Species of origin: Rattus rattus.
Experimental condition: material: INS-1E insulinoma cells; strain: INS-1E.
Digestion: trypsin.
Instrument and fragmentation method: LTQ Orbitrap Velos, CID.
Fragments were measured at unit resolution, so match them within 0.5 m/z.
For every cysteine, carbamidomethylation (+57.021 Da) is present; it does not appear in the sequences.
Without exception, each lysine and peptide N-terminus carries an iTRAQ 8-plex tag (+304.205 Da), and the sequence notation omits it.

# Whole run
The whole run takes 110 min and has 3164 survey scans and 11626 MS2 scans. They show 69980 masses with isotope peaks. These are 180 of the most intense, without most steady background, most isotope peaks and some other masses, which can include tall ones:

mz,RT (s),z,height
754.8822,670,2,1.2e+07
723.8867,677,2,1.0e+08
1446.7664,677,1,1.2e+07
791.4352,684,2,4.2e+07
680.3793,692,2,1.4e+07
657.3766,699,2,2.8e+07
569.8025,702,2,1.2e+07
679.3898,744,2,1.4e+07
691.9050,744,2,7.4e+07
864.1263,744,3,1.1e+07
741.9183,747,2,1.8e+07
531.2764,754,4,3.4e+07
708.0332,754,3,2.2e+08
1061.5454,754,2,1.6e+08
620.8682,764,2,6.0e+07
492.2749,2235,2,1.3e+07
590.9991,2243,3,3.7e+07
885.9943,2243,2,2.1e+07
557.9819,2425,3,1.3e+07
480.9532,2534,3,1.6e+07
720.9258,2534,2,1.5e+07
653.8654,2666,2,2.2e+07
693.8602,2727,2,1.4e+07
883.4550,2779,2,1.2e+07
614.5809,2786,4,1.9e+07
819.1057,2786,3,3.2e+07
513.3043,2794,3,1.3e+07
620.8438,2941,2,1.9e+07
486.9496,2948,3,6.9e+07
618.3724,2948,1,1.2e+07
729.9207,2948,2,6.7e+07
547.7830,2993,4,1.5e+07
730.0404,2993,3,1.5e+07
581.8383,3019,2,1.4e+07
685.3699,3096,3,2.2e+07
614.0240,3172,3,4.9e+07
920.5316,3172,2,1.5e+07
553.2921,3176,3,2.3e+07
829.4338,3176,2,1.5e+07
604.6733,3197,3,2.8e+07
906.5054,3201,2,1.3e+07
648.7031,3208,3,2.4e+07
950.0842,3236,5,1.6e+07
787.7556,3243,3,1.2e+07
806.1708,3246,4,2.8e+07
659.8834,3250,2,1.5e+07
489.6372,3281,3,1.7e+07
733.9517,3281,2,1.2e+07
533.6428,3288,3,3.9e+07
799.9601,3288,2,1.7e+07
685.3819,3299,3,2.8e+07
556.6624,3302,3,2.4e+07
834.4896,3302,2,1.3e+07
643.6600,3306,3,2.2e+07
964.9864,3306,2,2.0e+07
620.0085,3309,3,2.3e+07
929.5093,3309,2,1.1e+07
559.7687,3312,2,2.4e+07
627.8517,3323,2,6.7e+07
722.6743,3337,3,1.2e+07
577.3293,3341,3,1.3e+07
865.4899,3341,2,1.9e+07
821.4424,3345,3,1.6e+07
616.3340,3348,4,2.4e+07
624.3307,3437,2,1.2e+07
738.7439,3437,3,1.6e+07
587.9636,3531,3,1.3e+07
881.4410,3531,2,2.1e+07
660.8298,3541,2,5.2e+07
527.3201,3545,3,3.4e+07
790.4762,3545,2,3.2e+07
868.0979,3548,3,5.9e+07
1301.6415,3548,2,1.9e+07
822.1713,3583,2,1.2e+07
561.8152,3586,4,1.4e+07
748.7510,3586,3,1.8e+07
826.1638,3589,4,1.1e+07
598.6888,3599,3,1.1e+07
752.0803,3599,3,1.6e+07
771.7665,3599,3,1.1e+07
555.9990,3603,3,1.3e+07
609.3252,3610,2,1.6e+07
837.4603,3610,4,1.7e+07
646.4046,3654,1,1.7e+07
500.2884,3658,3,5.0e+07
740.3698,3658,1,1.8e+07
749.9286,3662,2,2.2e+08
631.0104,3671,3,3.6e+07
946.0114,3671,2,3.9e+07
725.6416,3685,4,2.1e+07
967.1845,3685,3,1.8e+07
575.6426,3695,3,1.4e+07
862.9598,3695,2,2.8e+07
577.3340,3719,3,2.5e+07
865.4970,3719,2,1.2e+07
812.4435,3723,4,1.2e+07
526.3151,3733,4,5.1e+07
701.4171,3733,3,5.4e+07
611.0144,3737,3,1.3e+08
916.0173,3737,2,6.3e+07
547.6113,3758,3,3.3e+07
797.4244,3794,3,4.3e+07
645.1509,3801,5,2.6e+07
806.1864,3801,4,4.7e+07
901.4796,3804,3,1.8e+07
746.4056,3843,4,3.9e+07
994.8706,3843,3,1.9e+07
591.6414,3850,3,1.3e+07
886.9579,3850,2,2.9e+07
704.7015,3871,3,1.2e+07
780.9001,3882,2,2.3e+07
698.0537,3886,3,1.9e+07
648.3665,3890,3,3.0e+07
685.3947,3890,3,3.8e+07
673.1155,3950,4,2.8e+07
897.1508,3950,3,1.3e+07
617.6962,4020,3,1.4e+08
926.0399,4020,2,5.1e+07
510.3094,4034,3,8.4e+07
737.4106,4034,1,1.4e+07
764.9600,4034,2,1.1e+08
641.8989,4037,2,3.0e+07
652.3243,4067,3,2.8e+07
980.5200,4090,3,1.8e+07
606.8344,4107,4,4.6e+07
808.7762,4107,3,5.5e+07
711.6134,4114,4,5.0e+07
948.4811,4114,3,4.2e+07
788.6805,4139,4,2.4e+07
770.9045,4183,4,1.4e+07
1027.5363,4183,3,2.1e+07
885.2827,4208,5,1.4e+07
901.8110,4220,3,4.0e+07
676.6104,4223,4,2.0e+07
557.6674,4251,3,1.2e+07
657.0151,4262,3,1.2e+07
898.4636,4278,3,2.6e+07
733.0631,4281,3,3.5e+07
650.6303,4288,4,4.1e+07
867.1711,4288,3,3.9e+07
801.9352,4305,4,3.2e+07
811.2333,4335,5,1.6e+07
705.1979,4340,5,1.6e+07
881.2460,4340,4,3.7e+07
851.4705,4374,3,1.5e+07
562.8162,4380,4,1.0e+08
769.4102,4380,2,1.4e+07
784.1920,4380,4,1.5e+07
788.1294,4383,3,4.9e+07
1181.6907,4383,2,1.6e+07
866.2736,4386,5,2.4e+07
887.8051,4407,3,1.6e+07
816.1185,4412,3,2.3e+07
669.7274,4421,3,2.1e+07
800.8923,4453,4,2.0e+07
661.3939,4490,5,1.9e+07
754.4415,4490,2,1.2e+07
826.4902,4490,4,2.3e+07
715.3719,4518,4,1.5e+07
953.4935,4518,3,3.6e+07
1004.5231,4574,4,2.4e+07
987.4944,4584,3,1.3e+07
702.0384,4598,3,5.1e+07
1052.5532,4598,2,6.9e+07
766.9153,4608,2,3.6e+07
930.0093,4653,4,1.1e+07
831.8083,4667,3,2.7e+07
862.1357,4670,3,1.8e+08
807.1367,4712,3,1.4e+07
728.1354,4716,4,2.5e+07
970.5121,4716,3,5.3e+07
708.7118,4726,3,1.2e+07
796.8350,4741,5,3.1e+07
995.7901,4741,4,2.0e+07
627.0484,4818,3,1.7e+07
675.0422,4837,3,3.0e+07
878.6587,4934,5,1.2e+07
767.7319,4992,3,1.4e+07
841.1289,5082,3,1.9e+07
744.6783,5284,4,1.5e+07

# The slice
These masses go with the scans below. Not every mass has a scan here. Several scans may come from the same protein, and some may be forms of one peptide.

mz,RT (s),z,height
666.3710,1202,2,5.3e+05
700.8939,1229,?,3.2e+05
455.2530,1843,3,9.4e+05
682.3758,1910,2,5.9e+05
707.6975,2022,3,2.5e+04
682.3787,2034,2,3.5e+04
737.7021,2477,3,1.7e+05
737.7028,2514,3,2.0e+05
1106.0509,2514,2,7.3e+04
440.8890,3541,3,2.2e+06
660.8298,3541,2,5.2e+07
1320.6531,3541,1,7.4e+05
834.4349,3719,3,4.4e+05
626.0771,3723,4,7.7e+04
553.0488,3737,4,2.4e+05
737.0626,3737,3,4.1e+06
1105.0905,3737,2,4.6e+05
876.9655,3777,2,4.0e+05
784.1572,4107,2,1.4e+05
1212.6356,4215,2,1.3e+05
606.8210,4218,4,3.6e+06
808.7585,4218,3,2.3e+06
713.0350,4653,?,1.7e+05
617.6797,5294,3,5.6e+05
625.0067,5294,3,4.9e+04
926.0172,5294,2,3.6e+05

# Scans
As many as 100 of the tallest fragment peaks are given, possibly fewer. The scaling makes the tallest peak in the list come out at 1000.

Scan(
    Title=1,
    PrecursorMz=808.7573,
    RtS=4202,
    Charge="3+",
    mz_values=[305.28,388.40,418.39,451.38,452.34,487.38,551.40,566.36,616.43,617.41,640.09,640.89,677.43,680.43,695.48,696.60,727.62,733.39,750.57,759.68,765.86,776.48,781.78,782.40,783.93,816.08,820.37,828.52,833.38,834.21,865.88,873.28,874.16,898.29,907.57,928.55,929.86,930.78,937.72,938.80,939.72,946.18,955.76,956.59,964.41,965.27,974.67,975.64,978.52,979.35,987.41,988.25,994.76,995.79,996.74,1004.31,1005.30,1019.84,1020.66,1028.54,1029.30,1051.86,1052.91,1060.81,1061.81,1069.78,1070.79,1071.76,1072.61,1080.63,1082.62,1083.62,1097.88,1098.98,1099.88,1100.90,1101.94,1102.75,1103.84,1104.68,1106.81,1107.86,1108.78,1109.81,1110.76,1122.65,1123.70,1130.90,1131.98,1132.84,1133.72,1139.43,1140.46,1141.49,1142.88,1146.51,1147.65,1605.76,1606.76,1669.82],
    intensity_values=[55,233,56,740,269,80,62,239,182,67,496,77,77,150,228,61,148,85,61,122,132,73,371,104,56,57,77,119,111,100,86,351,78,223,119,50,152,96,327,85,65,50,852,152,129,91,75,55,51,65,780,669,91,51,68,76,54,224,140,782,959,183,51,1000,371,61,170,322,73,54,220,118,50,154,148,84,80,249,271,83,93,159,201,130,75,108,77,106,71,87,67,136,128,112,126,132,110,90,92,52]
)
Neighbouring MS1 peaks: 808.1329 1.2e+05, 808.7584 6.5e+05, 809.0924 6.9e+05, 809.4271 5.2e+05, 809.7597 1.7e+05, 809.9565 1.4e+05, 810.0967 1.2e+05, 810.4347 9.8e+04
Peaks accounted for: 451.38 [y1 +K], 566.36 [y2 +D], 695.48 [y3 +E], 907.57 [y5 +IV], 994.76 [y6 +S], 1122.65 [y8 +GA], 640.09 [y9 2+ +R], 873.28 [y13 2+], 937.72 [y14 2+ +E], 551.40 [b2 +M[Oxidation]V], 1146.51 [b7], 759.68 [b11 2+], 816.08 [b12 2+ +I], 865.88 [b13 2+ +V], 929.86 [b14 2+ +E], 677.43 [y3-H2O], 776.48 [y4-H2O], 928.55 [y14-H2O 2+], 750.57 [b11-H2O 2+], 680.43 [b3 or b9 2+], 987.41 [y15 2+ or b15 2+], 696.60 [y3 isotope], 995.79 [y6 isotope], 1123.70 [y8 isotope], 1147.65 [b7 isotope]
Peptide candidates:
  M[Oxidation]VEGFFDRGASIVEDK (very high, 99%)

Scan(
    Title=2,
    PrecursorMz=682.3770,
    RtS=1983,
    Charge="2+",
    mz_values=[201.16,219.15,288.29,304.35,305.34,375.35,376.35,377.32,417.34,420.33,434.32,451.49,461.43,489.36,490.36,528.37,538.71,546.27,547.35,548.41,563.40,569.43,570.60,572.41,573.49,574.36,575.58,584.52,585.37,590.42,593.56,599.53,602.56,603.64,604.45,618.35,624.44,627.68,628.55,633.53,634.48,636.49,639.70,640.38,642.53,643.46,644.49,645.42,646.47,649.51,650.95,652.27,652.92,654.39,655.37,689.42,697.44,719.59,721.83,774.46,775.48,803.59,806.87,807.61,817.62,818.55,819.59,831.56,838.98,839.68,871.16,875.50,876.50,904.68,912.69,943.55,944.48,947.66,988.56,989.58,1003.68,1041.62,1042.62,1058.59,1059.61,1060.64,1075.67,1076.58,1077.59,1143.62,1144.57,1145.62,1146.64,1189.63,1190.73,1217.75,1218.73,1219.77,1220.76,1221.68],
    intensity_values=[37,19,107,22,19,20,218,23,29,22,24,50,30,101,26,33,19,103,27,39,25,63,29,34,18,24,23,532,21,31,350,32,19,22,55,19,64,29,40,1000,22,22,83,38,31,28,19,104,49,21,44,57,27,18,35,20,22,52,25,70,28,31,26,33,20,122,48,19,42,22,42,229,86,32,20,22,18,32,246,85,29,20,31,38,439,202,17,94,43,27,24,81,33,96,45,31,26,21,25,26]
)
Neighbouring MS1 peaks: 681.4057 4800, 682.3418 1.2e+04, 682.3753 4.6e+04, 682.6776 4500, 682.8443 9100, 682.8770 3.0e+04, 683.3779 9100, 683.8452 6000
Peaks accounted for: 574.36 [y5], 645.42 [y6 +A], 774.46 [y7 +E], 875.50 [y8 +T], 988.56 [y9 +I], 376.35 [b1 +A], 489.36 [b2 +I], 590.42 [b3 +T], 719.59 [b4 +E], 904.68 [b6 +AN], 1003.68 [b7 +V], 1189.63 [b9 +AD], 572.41 [b3-H2O], 461.43 [a2], 377.32 [b1 isotope], 490.36 [b2 isotope], 646.47 [y6 isotope], 775.48 [y7 isotope], 876.50 [y8 isotope], 989.58 [y9 isotope], 1190.73 [b9 isotope]
Peptide candidates:
  AITEANVADR (very high, 98%)

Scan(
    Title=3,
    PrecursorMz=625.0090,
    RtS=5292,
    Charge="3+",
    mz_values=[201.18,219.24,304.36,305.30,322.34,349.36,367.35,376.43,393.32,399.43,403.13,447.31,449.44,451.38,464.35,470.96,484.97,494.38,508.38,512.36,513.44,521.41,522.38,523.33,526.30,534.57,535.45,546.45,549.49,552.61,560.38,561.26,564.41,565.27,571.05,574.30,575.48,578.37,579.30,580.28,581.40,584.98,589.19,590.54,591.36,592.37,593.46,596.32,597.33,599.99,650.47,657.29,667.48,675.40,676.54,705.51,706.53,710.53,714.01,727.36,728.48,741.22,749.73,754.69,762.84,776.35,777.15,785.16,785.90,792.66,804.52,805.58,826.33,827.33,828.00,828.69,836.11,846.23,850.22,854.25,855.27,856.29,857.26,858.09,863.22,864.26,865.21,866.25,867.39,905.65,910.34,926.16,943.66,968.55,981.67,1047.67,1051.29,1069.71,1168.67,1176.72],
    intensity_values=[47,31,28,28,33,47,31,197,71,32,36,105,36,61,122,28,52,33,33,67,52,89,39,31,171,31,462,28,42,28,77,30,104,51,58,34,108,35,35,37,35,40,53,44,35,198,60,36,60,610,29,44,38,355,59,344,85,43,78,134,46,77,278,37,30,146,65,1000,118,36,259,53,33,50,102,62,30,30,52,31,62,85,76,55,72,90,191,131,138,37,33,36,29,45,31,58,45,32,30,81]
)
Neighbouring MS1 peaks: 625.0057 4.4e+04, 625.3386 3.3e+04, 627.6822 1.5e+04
Peaks accounted for: 322.34 [y2 +FR], 393.32 [y3 +A], 464.35 [y4 +A], 592.37 [y5 +Q], 804.52 [y7 +VL], 905.65 [y8 +T], 1047.67 [y10 +AA], 1176.72 [y11 +E], 714.01 [y13 2+ +LD[Cation:Na]], 749.73 [y14 2+ +A], 376.43 [b1 +A], 447.31 [b2 +A], 560.38 [b3 +L], 968.55 [b7], 535.45 [b8 2+ +T], 1168.67 [b9 +V], 776.35 [b13 2+], 526.30 [b8-H2O 2+], 705.51 [y6 or b11 2+], 561.26 [b3 isotope], 593.46 [y5 isotope], 805.58 [y7 isotope]
Peptide candidates:
  AALDEAATVLQAAFR with a sodium ion in place of a proton (+21.982 Da) (unlocalised) (high, 90%)

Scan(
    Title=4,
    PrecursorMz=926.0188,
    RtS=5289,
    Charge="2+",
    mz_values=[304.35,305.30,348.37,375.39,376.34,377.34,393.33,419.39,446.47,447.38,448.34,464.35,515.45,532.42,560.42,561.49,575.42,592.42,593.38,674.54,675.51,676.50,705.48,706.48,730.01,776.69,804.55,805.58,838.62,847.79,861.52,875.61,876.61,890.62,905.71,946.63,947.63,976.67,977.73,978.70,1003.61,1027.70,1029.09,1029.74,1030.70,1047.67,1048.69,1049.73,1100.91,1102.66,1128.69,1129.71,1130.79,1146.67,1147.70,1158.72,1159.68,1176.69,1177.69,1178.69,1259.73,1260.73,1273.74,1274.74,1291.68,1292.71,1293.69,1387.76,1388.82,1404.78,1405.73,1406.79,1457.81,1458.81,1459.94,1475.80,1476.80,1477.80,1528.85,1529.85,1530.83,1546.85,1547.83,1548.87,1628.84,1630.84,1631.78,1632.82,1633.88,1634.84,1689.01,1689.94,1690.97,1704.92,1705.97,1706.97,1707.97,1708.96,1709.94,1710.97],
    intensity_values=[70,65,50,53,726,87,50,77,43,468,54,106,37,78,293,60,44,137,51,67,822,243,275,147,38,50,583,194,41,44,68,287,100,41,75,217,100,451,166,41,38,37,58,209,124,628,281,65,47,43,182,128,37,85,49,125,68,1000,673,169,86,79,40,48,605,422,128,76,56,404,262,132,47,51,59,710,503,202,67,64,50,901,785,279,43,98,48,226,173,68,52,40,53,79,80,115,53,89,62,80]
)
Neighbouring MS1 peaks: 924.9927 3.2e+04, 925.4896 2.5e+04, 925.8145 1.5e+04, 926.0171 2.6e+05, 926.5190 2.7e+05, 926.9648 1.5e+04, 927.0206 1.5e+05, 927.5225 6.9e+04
Relative to scan 3, the neutral mass is about 21.98 Da lighter. The peaks in common include that scan's b2, b3, y3, y4, y5, y8, y10 and y11. Moved by the same mass: scan 3's b7 to 946.63, b9 to 1146.67.
Peaks accounted for: 393.33 [y3 +AFR], 464.35 [y4 +A], 592.42 [y5 +Q], 705.48 [y6 +L], 905.71 [y8 +TV], 976.67 [y9 +A], 1047.67 [y10 +A], 1176.69 [y11 +E], 1291.68 [y12 +D], 1404.78 [y13 +L], 1475.80 [y14 +A], 376.34 [b1 +A], 447.38 [b2 +A], 560.42 [b3 +L], 675.51 [b4 +D], 875.61 [b6 +EA], 946.63 [b7 +A], 1146.67 [b9 +TV], 1259.73 [b10 +L], 304.35 [y2-H2O], 375.39 [y3-H2O], 575.42 [y5-NH3], 1158.72 [y11-H2O], 1273.74 [y12-H2O], 1274.74 [y12-NH3], 1457.81 [y14-H2O], 1128.69 [b9-H2O], 348.37 [a1], 419.39 [a2], 532.42 [a3], 804.55 [y7 or b5], 1029.74 [y10-H2O or b8-H2O], 377.34 [b1 isotope], 448.34 [b2 isotope], 561.49 [b3 isotope], 593.38 [y5 isotope], 676.50 [b4 isotope], 706.48 [y6 isotope], 876.61 [b6 isotope], 947.63 [b7 isotope], 977.73 [y9 isotope], 1048.69 [y10 isotope], 1129.71 [b9-H2O isotope], 1147.70 [b9 isotope], 1177.69 [y11 isotope], 1260.73 [b10 isotope], 1292.71 [y12 isotope], 1405.73 [y13 isotope], 1476.80 [y14 isotope]
Peptide candidates:
  AALDEAATVLQAAFR (very high, 99%)

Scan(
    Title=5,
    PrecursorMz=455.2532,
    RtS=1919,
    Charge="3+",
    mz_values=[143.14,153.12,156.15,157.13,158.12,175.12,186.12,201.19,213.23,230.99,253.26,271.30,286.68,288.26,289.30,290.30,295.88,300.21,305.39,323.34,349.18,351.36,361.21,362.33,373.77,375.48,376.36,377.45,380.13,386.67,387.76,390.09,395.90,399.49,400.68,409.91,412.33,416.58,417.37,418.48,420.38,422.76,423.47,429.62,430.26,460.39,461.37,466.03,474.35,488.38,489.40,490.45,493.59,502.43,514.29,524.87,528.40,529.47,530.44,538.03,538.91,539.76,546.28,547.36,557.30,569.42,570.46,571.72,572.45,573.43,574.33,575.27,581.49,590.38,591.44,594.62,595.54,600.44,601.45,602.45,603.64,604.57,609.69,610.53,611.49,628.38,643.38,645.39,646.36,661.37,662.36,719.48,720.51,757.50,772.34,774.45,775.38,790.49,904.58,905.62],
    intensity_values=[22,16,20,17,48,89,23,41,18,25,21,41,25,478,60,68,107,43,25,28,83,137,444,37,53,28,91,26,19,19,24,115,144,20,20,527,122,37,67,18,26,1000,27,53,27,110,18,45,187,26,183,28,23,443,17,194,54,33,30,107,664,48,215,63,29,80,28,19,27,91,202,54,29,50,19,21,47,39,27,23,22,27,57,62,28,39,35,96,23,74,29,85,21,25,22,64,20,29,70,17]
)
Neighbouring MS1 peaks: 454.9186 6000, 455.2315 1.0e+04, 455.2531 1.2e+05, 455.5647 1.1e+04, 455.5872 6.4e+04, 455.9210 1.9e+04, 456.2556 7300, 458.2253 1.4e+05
The same neutral mass as scan 2, in a different charge state. The peaks in common include scan 2's b1, b2, b3, b4, b6, y5, y6 and y7.
Peaks accounted for: 175.12 [y1 +R], 361.21 [y3 +AD], 460.39 [y4 +V], 574.33 [y5 +N], 645.39 [y6 +A], 774.45 [y7 +E], 376.36 [b1 +A], 489.40 [b2 +I], 590.38 [b3 +T], 295.88 [b3 2+], 719.48 [b4 +E], 790.49 [b5 +A], 395.90 [b5 2+], 904.58 [b6 +N], 502.43 [b7 2+ +V], 538.03 [b8 2+ +A], 572.45 [b3-H2O], 573.43 [b3-NH3], 362.33 [y3 isotope], 377.45 [b1 isotope], 490.45 [b2 isotope], 575.27 [y5 isotope], 591.44 [b3 isotope], 646.36 [y6 isotope], 720.51 [b4 isotope], 775.38 [y7 isotope], 905.62 [b6 isotope]
Peptide candidates:
  AITEANVADR (very high, 99%)

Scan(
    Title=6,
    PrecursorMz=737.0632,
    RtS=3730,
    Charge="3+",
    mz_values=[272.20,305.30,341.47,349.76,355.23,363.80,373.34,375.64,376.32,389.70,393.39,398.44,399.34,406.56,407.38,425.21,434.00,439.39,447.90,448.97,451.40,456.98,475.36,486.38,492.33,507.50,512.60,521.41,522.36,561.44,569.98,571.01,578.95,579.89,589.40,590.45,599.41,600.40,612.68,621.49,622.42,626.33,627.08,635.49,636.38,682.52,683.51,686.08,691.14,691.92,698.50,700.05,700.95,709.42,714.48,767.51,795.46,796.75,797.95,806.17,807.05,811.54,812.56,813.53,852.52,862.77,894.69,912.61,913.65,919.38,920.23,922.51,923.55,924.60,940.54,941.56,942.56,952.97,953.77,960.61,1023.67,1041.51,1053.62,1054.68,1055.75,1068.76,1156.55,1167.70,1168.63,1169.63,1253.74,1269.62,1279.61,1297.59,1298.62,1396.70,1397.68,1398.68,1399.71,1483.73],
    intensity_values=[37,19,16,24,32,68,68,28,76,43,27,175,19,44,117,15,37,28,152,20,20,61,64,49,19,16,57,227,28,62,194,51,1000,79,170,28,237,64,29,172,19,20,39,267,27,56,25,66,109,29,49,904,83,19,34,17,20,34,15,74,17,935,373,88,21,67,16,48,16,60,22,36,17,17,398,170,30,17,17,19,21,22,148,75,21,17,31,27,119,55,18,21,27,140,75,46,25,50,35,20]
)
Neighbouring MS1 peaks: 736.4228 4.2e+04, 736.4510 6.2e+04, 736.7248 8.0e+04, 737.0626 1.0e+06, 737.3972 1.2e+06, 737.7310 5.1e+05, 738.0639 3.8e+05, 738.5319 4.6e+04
Peaks accounted for: 272.20 [y2 +PR], 373.34 [y3 +T], 486.38 [y4 +L], 599.41 [y5 +L], 714.48 [y6 +D], 811.54 [y7 +P], 940.54 [y8 +E], 1053.62 [y9 +I], 1168.63 [y10 +D], 1297.59 [y11 +E], 1396.70 [y12 +V], 376.32 [b1 +A], 475.36 [b2 +V], 589.40 [b3 +N], 363.80 [b4 2+ +H], 407.38 [b5 2+ +S], 912.61 [b6 +V], 1041.51 [b7 +E], 521.41 [b7 2+], 1156.55 [b8 +D], 578.95 [b8 2+], 1269.62 [b9 +I], 635.49 [b9 2+], 1398.68 [b10 +E], 700.05 [b10 2+], 806.17 [b12 2+ +PD], 355.23 [y3-H2O], 922.51 [y8-H2O], 795.46 [b5-H2O], 398.44 [b5-H2O 2+], 447.90 [b6-H2O 2+], 1023.67 [b7-H2O], 569.98 [b8-H2O 2+], 691.14 [b10-H2O 2+], 561.44 [a3], 698.50 [a4], 590.45 [b3 isotope], 600.40 [y5 isotope], 812.56 [y7 isotope], 913.65 [b6 isotope], 923.55 [y8-H2O isotope], 941.56 [y8 isotope], 1054.68 [y9 isotope], 1169.63 [y10 isotope], 1298.62 [y11 isotope], 1397.68 [y12 isotope], 1399.71 [b10 isotope]
Peptide candidates:
  AVNHSVEDIEPDLLTPR (very high, 99%)

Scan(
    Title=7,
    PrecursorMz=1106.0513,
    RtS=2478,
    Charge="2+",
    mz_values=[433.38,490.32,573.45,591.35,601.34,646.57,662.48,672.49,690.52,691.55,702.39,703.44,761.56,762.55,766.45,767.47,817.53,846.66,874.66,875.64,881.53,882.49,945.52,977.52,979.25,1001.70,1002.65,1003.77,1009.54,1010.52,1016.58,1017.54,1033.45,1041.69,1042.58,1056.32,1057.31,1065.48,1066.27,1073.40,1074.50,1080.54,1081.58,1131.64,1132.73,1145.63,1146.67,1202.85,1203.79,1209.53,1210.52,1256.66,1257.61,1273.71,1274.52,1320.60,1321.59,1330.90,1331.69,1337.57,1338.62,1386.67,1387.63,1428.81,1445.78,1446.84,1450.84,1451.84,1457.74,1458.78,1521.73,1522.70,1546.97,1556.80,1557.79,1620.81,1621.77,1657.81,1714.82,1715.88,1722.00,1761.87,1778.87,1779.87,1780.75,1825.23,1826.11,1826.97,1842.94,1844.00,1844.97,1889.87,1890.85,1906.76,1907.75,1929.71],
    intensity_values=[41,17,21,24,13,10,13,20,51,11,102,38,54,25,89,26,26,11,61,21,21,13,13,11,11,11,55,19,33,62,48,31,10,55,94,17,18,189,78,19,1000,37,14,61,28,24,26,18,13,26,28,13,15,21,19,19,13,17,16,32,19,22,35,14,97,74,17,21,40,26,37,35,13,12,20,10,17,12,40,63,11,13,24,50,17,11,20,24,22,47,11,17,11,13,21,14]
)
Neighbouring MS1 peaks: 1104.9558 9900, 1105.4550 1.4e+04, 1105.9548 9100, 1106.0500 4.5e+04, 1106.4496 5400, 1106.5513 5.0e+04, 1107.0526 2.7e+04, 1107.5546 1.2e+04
Peaks accounted for: 766.45 [y7], 881.53 [y8 +D], 1009.54 [y9 +Q], 1080.54 [y10 +A], 1209.53 [y11 +E], 1337.57 [y12 +Q], 1521.73 [y14 +AL], 1778.87 [y17 +GTV], 433.38 [b1 +Q], 591.35 [b3 +GT], 690.52 [b4 +V], 761.56 [b5 +A], 874.66 [b6 +L], 1002.65 [b7 +Q], 1131.64 [b8 +E], 1445.78 [b11 +AQD], 573.45 [b3-H2O], 691.55 [b4 isotope], 762.55 [b5 isotope], 767.47 [y7 isotope], 875.64 [b6 isotope], 882.49 [y8 isotope], 1003.77 [b7 isotope], 1081.58 [y10 isotope], 1132.73 [b8 isotope], 1338.62 [y12 isotope], 1446.84 [b11 isotope], 1522.70 [y14 isotope]
Peptide candidates:
  QGTVALQEAQDTM[Oxidation]QGTGR (very high, 99%)

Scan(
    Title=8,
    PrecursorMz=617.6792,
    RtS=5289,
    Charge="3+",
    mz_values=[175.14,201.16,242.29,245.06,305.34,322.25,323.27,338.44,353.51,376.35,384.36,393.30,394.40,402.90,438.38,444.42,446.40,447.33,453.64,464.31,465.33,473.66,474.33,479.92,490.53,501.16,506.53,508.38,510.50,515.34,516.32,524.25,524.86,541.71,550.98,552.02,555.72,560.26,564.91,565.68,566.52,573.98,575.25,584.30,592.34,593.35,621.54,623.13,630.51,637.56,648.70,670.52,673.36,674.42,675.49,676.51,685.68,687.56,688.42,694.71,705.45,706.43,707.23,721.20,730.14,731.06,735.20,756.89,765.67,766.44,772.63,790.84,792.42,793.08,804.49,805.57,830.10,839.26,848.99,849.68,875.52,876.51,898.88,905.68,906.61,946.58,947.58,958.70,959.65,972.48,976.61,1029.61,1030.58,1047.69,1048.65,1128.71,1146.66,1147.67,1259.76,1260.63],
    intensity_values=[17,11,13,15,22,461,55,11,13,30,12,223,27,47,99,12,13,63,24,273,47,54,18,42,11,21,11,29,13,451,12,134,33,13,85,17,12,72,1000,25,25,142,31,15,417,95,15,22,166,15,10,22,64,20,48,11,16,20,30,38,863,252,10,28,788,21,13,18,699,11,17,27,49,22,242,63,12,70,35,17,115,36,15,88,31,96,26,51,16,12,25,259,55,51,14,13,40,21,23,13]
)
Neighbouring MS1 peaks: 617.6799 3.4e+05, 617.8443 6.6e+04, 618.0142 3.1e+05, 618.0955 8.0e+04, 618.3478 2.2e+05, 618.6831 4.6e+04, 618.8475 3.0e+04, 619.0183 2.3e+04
Same neutral mass as scan 4, in a different charge state and at about the same time. The peaks in common include that scan's b9, b10, y3, y4, y5, y6, y8 and y9.
Peaks accounted for: 322.25 [y2 +FR], 393.30 [y3 +A], 464.31 [y4 +A], 592.34 [y5 +Q], 705.45 [y6 +L], 905.68 [y8 +TV], 976.61 [y9 +A], 376.35 [b1 +A], 447.33 [b2 +A], 675.49 [b4 +LD], 875.52 [b6 +EA], 438.38 [b6 2+], 946.58 [b7 +A], 1146.66 [b9 +TV], 573.98 [b9 2+], 1259.76 [b10 +L], 630.51 [b10 2+], 730.14 [b12 2+ +QA], 765.67 [b13 2+ +A], 688.42 [y6-NH3], 564.91 [b9-H2O 2+], 515.34 [b8-H2O 2+ or y10-H2O 2+], 524.25 [y10 2+ or b8 2+], 804.49 [b5 or y7], 1029.61 [b8-H2O or y10-H2O], 394.40 [y3 isotope], 465.33 [y4 isotope], 593.35 [y5 isotope], 676.51 [b4 isotope], 706.43 [y6 isotope], 876.51 [b6 isotope], 906.61 [y8 isotope], 947.58 [b7 isotope], 1147.67 [b9 isotope], 1260.63 [b10 isotope]
Peptide candidates:
  AALDEAATVLQAAFR (very high, 99%)

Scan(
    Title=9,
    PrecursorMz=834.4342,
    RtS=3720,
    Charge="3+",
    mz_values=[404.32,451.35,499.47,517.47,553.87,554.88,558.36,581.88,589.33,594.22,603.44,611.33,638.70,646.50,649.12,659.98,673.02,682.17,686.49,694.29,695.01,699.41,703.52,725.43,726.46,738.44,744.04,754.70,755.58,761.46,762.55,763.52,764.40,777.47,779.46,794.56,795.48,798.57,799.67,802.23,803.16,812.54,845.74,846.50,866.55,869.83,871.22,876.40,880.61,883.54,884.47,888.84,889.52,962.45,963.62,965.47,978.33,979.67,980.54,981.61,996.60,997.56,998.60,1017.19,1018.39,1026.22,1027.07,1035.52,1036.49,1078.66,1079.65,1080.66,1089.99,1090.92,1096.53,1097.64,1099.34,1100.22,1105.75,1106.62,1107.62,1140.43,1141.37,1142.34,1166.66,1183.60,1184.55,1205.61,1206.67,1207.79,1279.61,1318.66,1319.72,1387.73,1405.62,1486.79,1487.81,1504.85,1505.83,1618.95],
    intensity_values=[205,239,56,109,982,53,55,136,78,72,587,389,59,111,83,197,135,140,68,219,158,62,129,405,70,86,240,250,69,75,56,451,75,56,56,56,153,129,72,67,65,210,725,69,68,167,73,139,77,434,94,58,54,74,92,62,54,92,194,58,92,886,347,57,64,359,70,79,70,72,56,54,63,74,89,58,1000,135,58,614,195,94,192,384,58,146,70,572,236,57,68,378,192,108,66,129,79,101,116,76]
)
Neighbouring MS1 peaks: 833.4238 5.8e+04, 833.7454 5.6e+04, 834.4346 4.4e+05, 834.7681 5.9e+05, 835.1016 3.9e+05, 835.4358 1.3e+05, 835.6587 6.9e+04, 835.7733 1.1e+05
Peaks accounted for: 451.35 [y1 +K], 611.33 [y2 +C], 725.43 [y3 +N], 812.54 [y4 +S], 883.54 [y5 +A], 997.56 [y6 +N], 1096.53 [y7 +V], 1183.60 [y8 +S], 649.12 [y9 2+ +L], 871.22 [y13 2+], 404.32 [b1 +V], 517.47 [b2 +L], 646.50 [b3 +E], 761.46 [b4 +D], 1035.52 [b6 +CN], 1106.62 [b7 +A], 553.87 [b7 2+], 1205.61 [b8 +V], 603.44 [b8 2+], 1318.66 [b9 +L], 659.98 [b9 2+], 1405.62 [b10 +S], 703.52 [b10 2+], 1504.85 [b11 +V], 1618.95 [b12 +N], 845.74 [b13 2+ +A], 1026.22 [b16 2+ +SNC], 795.48 [y4-NH3], 866.55 [y5-NH3], 980.54 [y6-NH3], 1166.66 [y8-NH3], 1387.73 [b10-H2O], 1486.79 [b11-H2O], 744.04 [b11-H2O 2+], 726.46 [y3 isotope], 884.47 [y5 isotope], 981.61 [y6-NH3 isotope], 998.60 [y6 isotope], 1097.64 [y7 isotope], 1107.62 [b7 isotope], 1184.55 [y8 isotope], 1206.67 [b8 isotope], 1319.72 [b9 isotope], 1505.83 [b11 isotope]
Peptide candidates:
  VLEDCNAVLSVNASNCK (very high, 99%)

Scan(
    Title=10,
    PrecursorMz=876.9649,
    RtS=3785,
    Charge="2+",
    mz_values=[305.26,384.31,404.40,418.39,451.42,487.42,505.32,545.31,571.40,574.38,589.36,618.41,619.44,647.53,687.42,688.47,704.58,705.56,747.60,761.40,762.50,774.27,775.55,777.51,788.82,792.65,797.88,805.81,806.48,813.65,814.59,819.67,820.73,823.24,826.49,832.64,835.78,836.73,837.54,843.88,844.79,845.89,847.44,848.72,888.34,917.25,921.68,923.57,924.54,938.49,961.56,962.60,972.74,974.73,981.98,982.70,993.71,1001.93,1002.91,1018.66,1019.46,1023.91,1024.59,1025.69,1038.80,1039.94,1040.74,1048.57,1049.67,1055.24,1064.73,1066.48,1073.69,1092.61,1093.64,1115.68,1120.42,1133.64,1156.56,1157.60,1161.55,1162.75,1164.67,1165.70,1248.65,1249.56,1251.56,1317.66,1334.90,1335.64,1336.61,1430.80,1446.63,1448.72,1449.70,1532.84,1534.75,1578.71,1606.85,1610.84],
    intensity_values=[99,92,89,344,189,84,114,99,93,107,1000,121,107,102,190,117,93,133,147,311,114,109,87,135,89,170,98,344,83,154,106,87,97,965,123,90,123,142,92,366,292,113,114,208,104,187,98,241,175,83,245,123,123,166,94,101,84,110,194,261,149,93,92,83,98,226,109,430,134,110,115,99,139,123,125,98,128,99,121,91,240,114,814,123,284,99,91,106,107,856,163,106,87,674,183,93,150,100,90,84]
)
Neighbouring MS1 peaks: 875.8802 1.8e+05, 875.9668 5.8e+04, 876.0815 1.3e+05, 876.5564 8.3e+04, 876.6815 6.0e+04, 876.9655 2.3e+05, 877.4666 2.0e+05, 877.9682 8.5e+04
Peaks accounted for: 589.36 [y5], 761.40 [y7 +GD], 961.56 [y9 +SL], 1048.57 [y10 +S], 1161.55 [y11 +L], 1248.65 [y12 +S], 1335.64 [y13 +S], 418.39 [b1 +L], 505.32 [b2 +S], 705.56 [b4 +SL], 792.65 [b5 +S], 1164.67 [b9], 1317.66 [y13-H2O], 487.42 [b2-H2O], 574.38 [b3-H2O], 974.73 [b7-H2O], 687.42 [b4-H2O or y6-NH3], 762.50 [y7 isotope], 962.60 [y9 isotope], 1165.70 [b9 isotope], 1249.56 [y12 isotope], 1336.61 [y13 isotope]
Peptide candidates:
  LSSLSSLGDSTPER (very high, 99%)

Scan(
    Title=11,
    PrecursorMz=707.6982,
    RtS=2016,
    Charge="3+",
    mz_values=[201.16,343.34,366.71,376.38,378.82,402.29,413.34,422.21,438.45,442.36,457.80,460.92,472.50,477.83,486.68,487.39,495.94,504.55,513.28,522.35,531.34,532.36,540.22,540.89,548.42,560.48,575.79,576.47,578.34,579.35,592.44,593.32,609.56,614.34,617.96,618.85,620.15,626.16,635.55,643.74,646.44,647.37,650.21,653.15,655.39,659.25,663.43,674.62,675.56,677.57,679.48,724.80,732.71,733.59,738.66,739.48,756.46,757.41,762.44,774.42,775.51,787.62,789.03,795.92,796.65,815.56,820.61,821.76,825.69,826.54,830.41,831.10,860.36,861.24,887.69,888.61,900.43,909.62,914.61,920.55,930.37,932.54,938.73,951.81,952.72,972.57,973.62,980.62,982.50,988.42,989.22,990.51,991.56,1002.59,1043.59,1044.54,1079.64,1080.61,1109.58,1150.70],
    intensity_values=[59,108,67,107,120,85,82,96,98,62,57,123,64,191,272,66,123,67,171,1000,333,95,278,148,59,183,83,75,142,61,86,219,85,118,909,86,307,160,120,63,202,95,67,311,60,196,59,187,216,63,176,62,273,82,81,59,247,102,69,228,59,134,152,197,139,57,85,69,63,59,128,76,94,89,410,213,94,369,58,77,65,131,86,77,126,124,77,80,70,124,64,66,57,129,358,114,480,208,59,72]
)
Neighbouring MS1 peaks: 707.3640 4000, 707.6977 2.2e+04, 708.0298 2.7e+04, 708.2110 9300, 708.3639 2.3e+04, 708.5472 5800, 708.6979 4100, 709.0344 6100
Peaks accounted for: 402.29 [y3 +VQR], 531.34 [y4 +E], 646.44 [y5 +D], 774.42 [y6 +Q], 887.69 [y7 +L], 1002.59 [y8 +D], 920.55 [b5], 460.92 [b5 2+], 560.48 [b7 2+ +AQ], 617.96 [b8 2+ +D], 674.62 [b9 2+ +L], 738.66 [b10 2+ +Q], 795.92 [b11 2+ +D], 860.36 [b12 2+ +E], 513.28 [y4-H2O], 756.46 [y6-H2O], 532.36 [y4 isotope], 647.37 [y5 isotope], 757.41 [y6-H2O isotope], 775.51 [y6 isotope], 888.61 [y7 isotope]
Peptide candidates:
  QRTTEAQDLQDEVQR (very high, 99%)

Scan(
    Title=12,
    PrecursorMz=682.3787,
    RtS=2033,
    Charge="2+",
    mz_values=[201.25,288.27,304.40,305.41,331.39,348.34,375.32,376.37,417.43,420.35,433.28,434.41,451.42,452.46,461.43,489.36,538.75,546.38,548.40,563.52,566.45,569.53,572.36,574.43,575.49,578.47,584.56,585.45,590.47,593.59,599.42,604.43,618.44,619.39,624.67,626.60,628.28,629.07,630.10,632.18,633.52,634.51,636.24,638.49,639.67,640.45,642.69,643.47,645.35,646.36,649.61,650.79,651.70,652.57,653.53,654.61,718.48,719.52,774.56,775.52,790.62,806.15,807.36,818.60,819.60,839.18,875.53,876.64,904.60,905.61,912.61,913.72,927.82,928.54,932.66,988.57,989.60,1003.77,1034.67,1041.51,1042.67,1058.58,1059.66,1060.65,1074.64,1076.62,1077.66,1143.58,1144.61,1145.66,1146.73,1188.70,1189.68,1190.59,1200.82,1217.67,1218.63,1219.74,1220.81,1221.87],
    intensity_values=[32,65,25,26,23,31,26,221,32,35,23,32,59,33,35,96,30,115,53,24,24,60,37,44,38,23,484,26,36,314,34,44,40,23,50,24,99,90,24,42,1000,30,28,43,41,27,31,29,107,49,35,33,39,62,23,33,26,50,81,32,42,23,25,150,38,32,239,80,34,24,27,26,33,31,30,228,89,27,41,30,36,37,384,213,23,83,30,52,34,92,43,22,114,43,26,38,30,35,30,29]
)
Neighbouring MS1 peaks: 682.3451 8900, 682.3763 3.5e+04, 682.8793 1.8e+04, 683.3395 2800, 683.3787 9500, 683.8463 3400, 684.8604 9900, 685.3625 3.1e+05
The same precursor as scan 2. Shared peaks include scan 2's b6, b7, b9, y5, y6, y7, y8 and y9.
Peaks accounted for: 574.43 [y5], 645.35 [y6 +A], 774.56 [y7 +E], 875.53 [y8 +T], 988.57 [y9 +I], 376.37 [b1 +A], 489.36 [b2 +I], 590.47 [b3 +T], 719.52 [b4 +E], 790.62 [b5 +A], 904.60 [b6 +N], 1003.77 [b7 +V], 1074.64 [b8 +A], 1189.68 [b9 +D], 628.28 [y6-NH3], 572.36 [b3-H2O], 348.34 [a1], 461.43 [a2], 646.36 [y6 isotope], 775.52 [y7 isotope], 876.64 [y8 isotope], 905.61 [b6 isotope], 989.60 [y9 isotope], 1190.59 [b9 isotope]
Peptide candidates:
  AITEANVADR (very high, 99%)

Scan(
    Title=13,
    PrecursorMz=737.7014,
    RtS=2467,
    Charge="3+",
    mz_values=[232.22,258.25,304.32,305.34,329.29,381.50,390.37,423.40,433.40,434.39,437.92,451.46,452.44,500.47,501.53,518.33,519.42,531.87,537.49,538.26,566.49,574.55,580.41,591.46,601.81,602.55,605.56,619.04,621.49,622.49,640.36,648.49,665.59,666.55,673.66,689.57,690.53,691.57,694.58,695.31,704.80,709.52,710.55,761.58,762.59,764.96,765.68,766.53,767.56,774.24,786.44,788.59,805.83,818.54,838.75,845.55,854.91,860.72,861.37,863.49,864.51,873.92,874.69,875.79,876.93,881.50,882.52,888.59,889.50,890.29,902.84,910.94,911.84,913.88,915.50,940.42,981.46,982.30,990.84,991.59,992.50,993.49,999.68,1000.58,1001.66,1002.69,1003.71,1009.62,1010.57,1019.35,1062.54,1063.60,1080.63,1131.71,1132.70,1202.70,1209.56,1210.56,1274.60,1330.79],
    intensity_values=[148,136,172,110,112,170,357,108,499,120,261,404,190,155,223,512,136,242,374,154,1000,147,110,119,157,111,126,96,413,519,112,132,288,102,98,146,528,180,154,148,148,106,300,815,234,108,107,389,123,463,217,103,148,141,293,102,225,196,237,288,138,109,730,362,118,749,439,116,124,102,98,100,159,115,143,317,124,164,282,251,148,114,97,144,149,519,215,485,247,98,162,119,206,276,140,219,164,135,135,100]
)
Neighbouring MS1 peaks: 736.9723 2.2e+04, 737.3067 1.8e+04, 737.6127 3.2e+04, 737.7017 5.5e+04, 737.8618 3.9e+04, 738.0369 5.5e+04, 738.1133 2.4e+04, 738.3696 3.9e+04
The same neutral mass as scan 7, in a different charge state and at about the same time. Recurring here: scan 7's b6, b7, b8, y7, y8, y9, y10 and y11.
Peaks accounted for: 232.22 [y2 +GR], 390.37 [y4 +GT], 518.33 [y5 +Q], 766.53 [y7 +TM[Oxidation]], 881.50 [y8 +D], 1009.62 [y9 +Q], 1080.63 [y10 +A], 1209.56 [y11 +E], 605.56 [y11 2+], 433.40 [b1 +Q], 591.46 [b3 +GT], 690.53 [b4 +V], 874.69 [b6 +AL], 1002.69 [b7 +Q], 1131.71 [b8 +E], 1202.70 [b9 +A], 1330.79 [b10 +Q], 774.24 [b12 2+ +DT], 911.84 [b14 2+ +M[Oxidation]Q], 940.42 [b15 2+ +G], 990.84 [b16 2+ +T], 1019.35 [b17 2+ +G], 863.49 [y8-H2O], 761.58 [b5 or y14 2+], 434.39 [b1 isotope], 519.42 [y5 isotope], 691.57 [b4 isotope], 767.56 [y7 isotope], 875.79 [b6 isotope], 882.52 [y8 isotope], 1003.71 [b7 isotope], 1010.57 [y9 isotope], 1132.70 [b8 isotope], 1210.56 [y11 isotope]
Peptide candidates:
  QGTVALQEAQDTM[Oxidation]QGTGR (very high, 99%)

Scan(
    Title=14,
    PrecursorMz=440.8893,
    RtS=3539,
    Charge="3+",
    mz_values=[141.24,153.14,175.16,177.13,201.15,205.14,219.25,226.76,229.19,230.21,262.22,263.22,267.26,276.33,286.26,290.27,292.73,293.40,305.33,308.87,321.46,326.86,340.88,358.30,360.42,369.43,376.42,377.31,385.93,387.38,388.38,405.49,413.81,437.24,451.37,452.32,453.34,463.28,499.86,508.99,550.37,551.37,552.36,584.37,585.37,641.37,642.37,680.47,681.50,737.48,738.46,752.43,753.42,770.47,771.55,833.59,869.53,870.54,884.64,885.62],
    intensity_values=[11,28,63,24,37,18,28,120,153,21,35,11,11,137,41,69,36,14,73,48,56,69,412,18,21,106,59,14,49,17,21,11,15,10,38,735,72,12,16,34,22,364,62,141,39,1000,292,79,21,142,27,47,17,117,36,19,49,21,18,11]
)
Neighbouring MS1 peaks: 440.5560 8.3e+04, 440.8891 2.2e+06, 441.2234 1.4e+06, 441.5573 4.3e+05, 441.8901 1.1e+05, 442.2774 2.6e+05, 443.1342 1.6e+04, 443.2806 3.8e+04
Relative to scan 1, this peptide measures about 1103.60 Da lighter. The peaks in common include that scan's b2. Shifted by that mass, divided by the ion's charge: that scan's y13 2+ to 321.46 (y5 2+ here), y14 2+ to 385.93 (y6 2+ here).
Peaks accounted for: 175.16 [y1 +R], 290.27 [y2 +D], 219.25 [y3 2+ +F], 584.37 [y4 +F], 292.73 [y4 2+], 641.37 [y5 +G], 321.46 [y5 2+], 770.47 [y6 +E], 385.93 [y6 2+], 869.53 [y7 +V], 452.32 [b1 +M[Oxidation]], 226.76 [b1 2+], 551.37 [b2 +V], 276.33 [b2 2+], 680.47 [b3 +E], 340.88 [b3 2+], 737.48 [b4 +G], 369.43 [b4 2+], 752.43 [y6-H2O], 453.34 [b1 isotope], 552.36 [b2 isotope], 585.37 [y4 isotope], 642.37 [y5 isotope], 681.50 [b3 isotope], 738.46 [b4 isotope], 753.42 [y6-H2O isotope], 771.55 [y6 isotope], 870.54 [y7 isotope]
Peptide candidates:
  M[Oxidation]VEGFFDR (very high, 99%)

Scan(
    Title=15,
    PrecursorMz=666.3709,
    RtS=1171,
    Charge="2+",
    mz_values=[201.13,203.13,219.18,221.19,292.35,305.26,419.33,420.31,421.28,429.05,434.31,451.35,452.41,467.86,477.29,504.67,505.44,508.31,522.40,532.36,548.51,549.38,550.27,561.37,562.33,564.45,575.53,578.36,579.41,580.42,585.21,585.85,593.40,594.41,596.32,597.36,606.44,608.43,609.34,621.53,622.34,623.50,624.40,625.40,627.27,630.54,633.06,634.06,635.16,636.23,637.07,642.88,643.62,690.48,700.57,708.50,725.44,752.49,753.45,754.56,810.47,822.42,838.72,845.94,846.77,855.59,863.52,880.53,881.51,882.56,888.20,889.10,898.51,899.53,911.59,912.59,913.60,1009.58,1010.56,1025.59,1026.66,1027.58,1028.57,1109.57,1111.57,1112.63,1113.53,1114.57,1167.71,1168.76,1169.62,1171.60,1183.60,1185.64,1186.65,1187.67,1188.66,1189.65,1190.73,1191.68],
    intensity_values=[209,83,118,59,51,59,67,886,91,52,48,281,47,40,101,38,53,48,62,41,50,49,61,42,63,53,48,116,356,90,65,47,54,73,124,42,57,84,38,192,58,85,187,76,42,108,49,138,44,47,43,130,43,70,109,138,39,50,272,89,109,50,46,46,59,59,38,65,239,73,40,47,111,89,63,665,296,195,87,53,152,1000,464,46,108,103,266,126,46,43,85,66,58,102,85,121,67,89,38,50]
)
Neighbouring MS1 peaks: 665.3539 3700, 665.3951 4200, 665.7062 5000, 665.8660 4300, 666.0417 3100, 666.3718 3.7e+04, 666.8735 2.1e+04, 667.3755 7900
Peaks accounted for: none
Peptide candidates: unknown

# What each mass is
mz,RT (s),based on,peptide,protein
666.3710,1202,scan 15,unknown,-
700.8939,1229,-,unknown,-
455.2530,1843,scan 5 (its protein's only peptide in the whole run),AITEANVADR,Man2a2 (rests on one peptide)
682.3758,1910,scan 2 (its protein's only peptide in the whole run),AITEANVADR,Man2a2 (rests on one peptide)
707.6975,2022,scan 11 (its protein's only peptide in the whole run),QRTTEAQDLQDEVQR,Eps15 (rests on one peptide)
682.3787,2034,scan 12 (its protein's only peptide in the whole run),AITEANVADR,Man2a2 (rests on one peptide)
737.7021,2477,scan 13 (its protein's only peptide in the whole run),QGTVALQEAQDTM[Oxidation]QGTGR,Lamb3 (rests on one peptide)
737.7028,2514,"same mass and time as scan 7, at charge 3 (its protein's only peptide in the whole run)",QGTVALQEAQDTM[Oxidation]QGTGR,Lamb3 (rests on one peptide)
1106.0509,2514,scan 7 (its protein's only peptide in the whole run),QGTVALQEAQDTM[Oxidation]QGTGR,Lamb3 (rests on one peptide)
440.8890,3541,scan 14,M[Oxidation]VEGFFDR,Glud1
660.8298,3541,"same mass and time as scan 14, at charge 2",M[Oxidation]VEGFFDR,Glud1
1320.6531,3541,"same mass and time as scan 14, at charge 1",M[Oxidation]VEGFFDR,Glud1
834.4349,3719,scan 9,VLEDCNAVLSVNASNCK,Zc3h7a
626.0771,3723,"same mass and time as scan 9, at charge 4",VLEDCNAVLSVNASNCK,Zc3h7a
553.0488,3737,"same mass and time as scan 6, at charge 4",AVNHSVEDIEPDLLTPR,Zc3h7a
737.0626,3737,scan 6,AVNHSVEDIEPDLLTPR,Zc3h7a
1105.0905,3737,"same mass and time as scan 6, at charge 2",AVNHSVEDIEPDLLTPR,Zc3h7a
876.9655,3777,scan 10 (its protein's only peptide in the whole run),LSSLSSLGDSTPER,Arhgef11 (rests on one peptide)
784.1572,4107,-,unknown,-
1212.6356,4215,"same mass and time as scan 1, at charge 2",M[Oxidation]VEGFFDRGASIVEDK,Glud1
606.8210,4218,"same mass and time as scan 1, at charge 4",M[Oxidation]VEGFFDRGASIVEDK,Glud1
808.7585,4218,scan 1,M[Oxidation]VEGFFDRGASIVEDK,Glud1
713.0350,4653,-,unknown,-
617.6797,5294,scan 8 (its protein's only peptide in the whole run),AALDEAATVLQAAFR,Iqce (rests on one peptide)
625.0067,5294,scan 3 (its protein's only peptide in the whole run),"AALDEAATVLQAAFR and a sodium ion in place of a proton (+21.982 Da), position not fixed by the fragments",Iqce (rests on one peptide)
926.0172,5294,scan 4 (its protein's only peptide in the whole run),AALDEAATVLQAAFR,Iqce (rests on one peptide)

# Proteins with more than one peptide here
- Scans 1 and 14: 2 peptides of Glutamate dehydrogenase 1, mitochondrial (Glud1, P10860, Rattus norvegicus). These scans cover residues 69-84 of its 558 residues.
- Scans 6 and 9: 2 peptides of Zinc finger CCCH type containing 7 A (Zc3h7a, D3ZP12, Rattus norvegicus). These scans cover residues 108-124 and 196-212 of its 971 residues.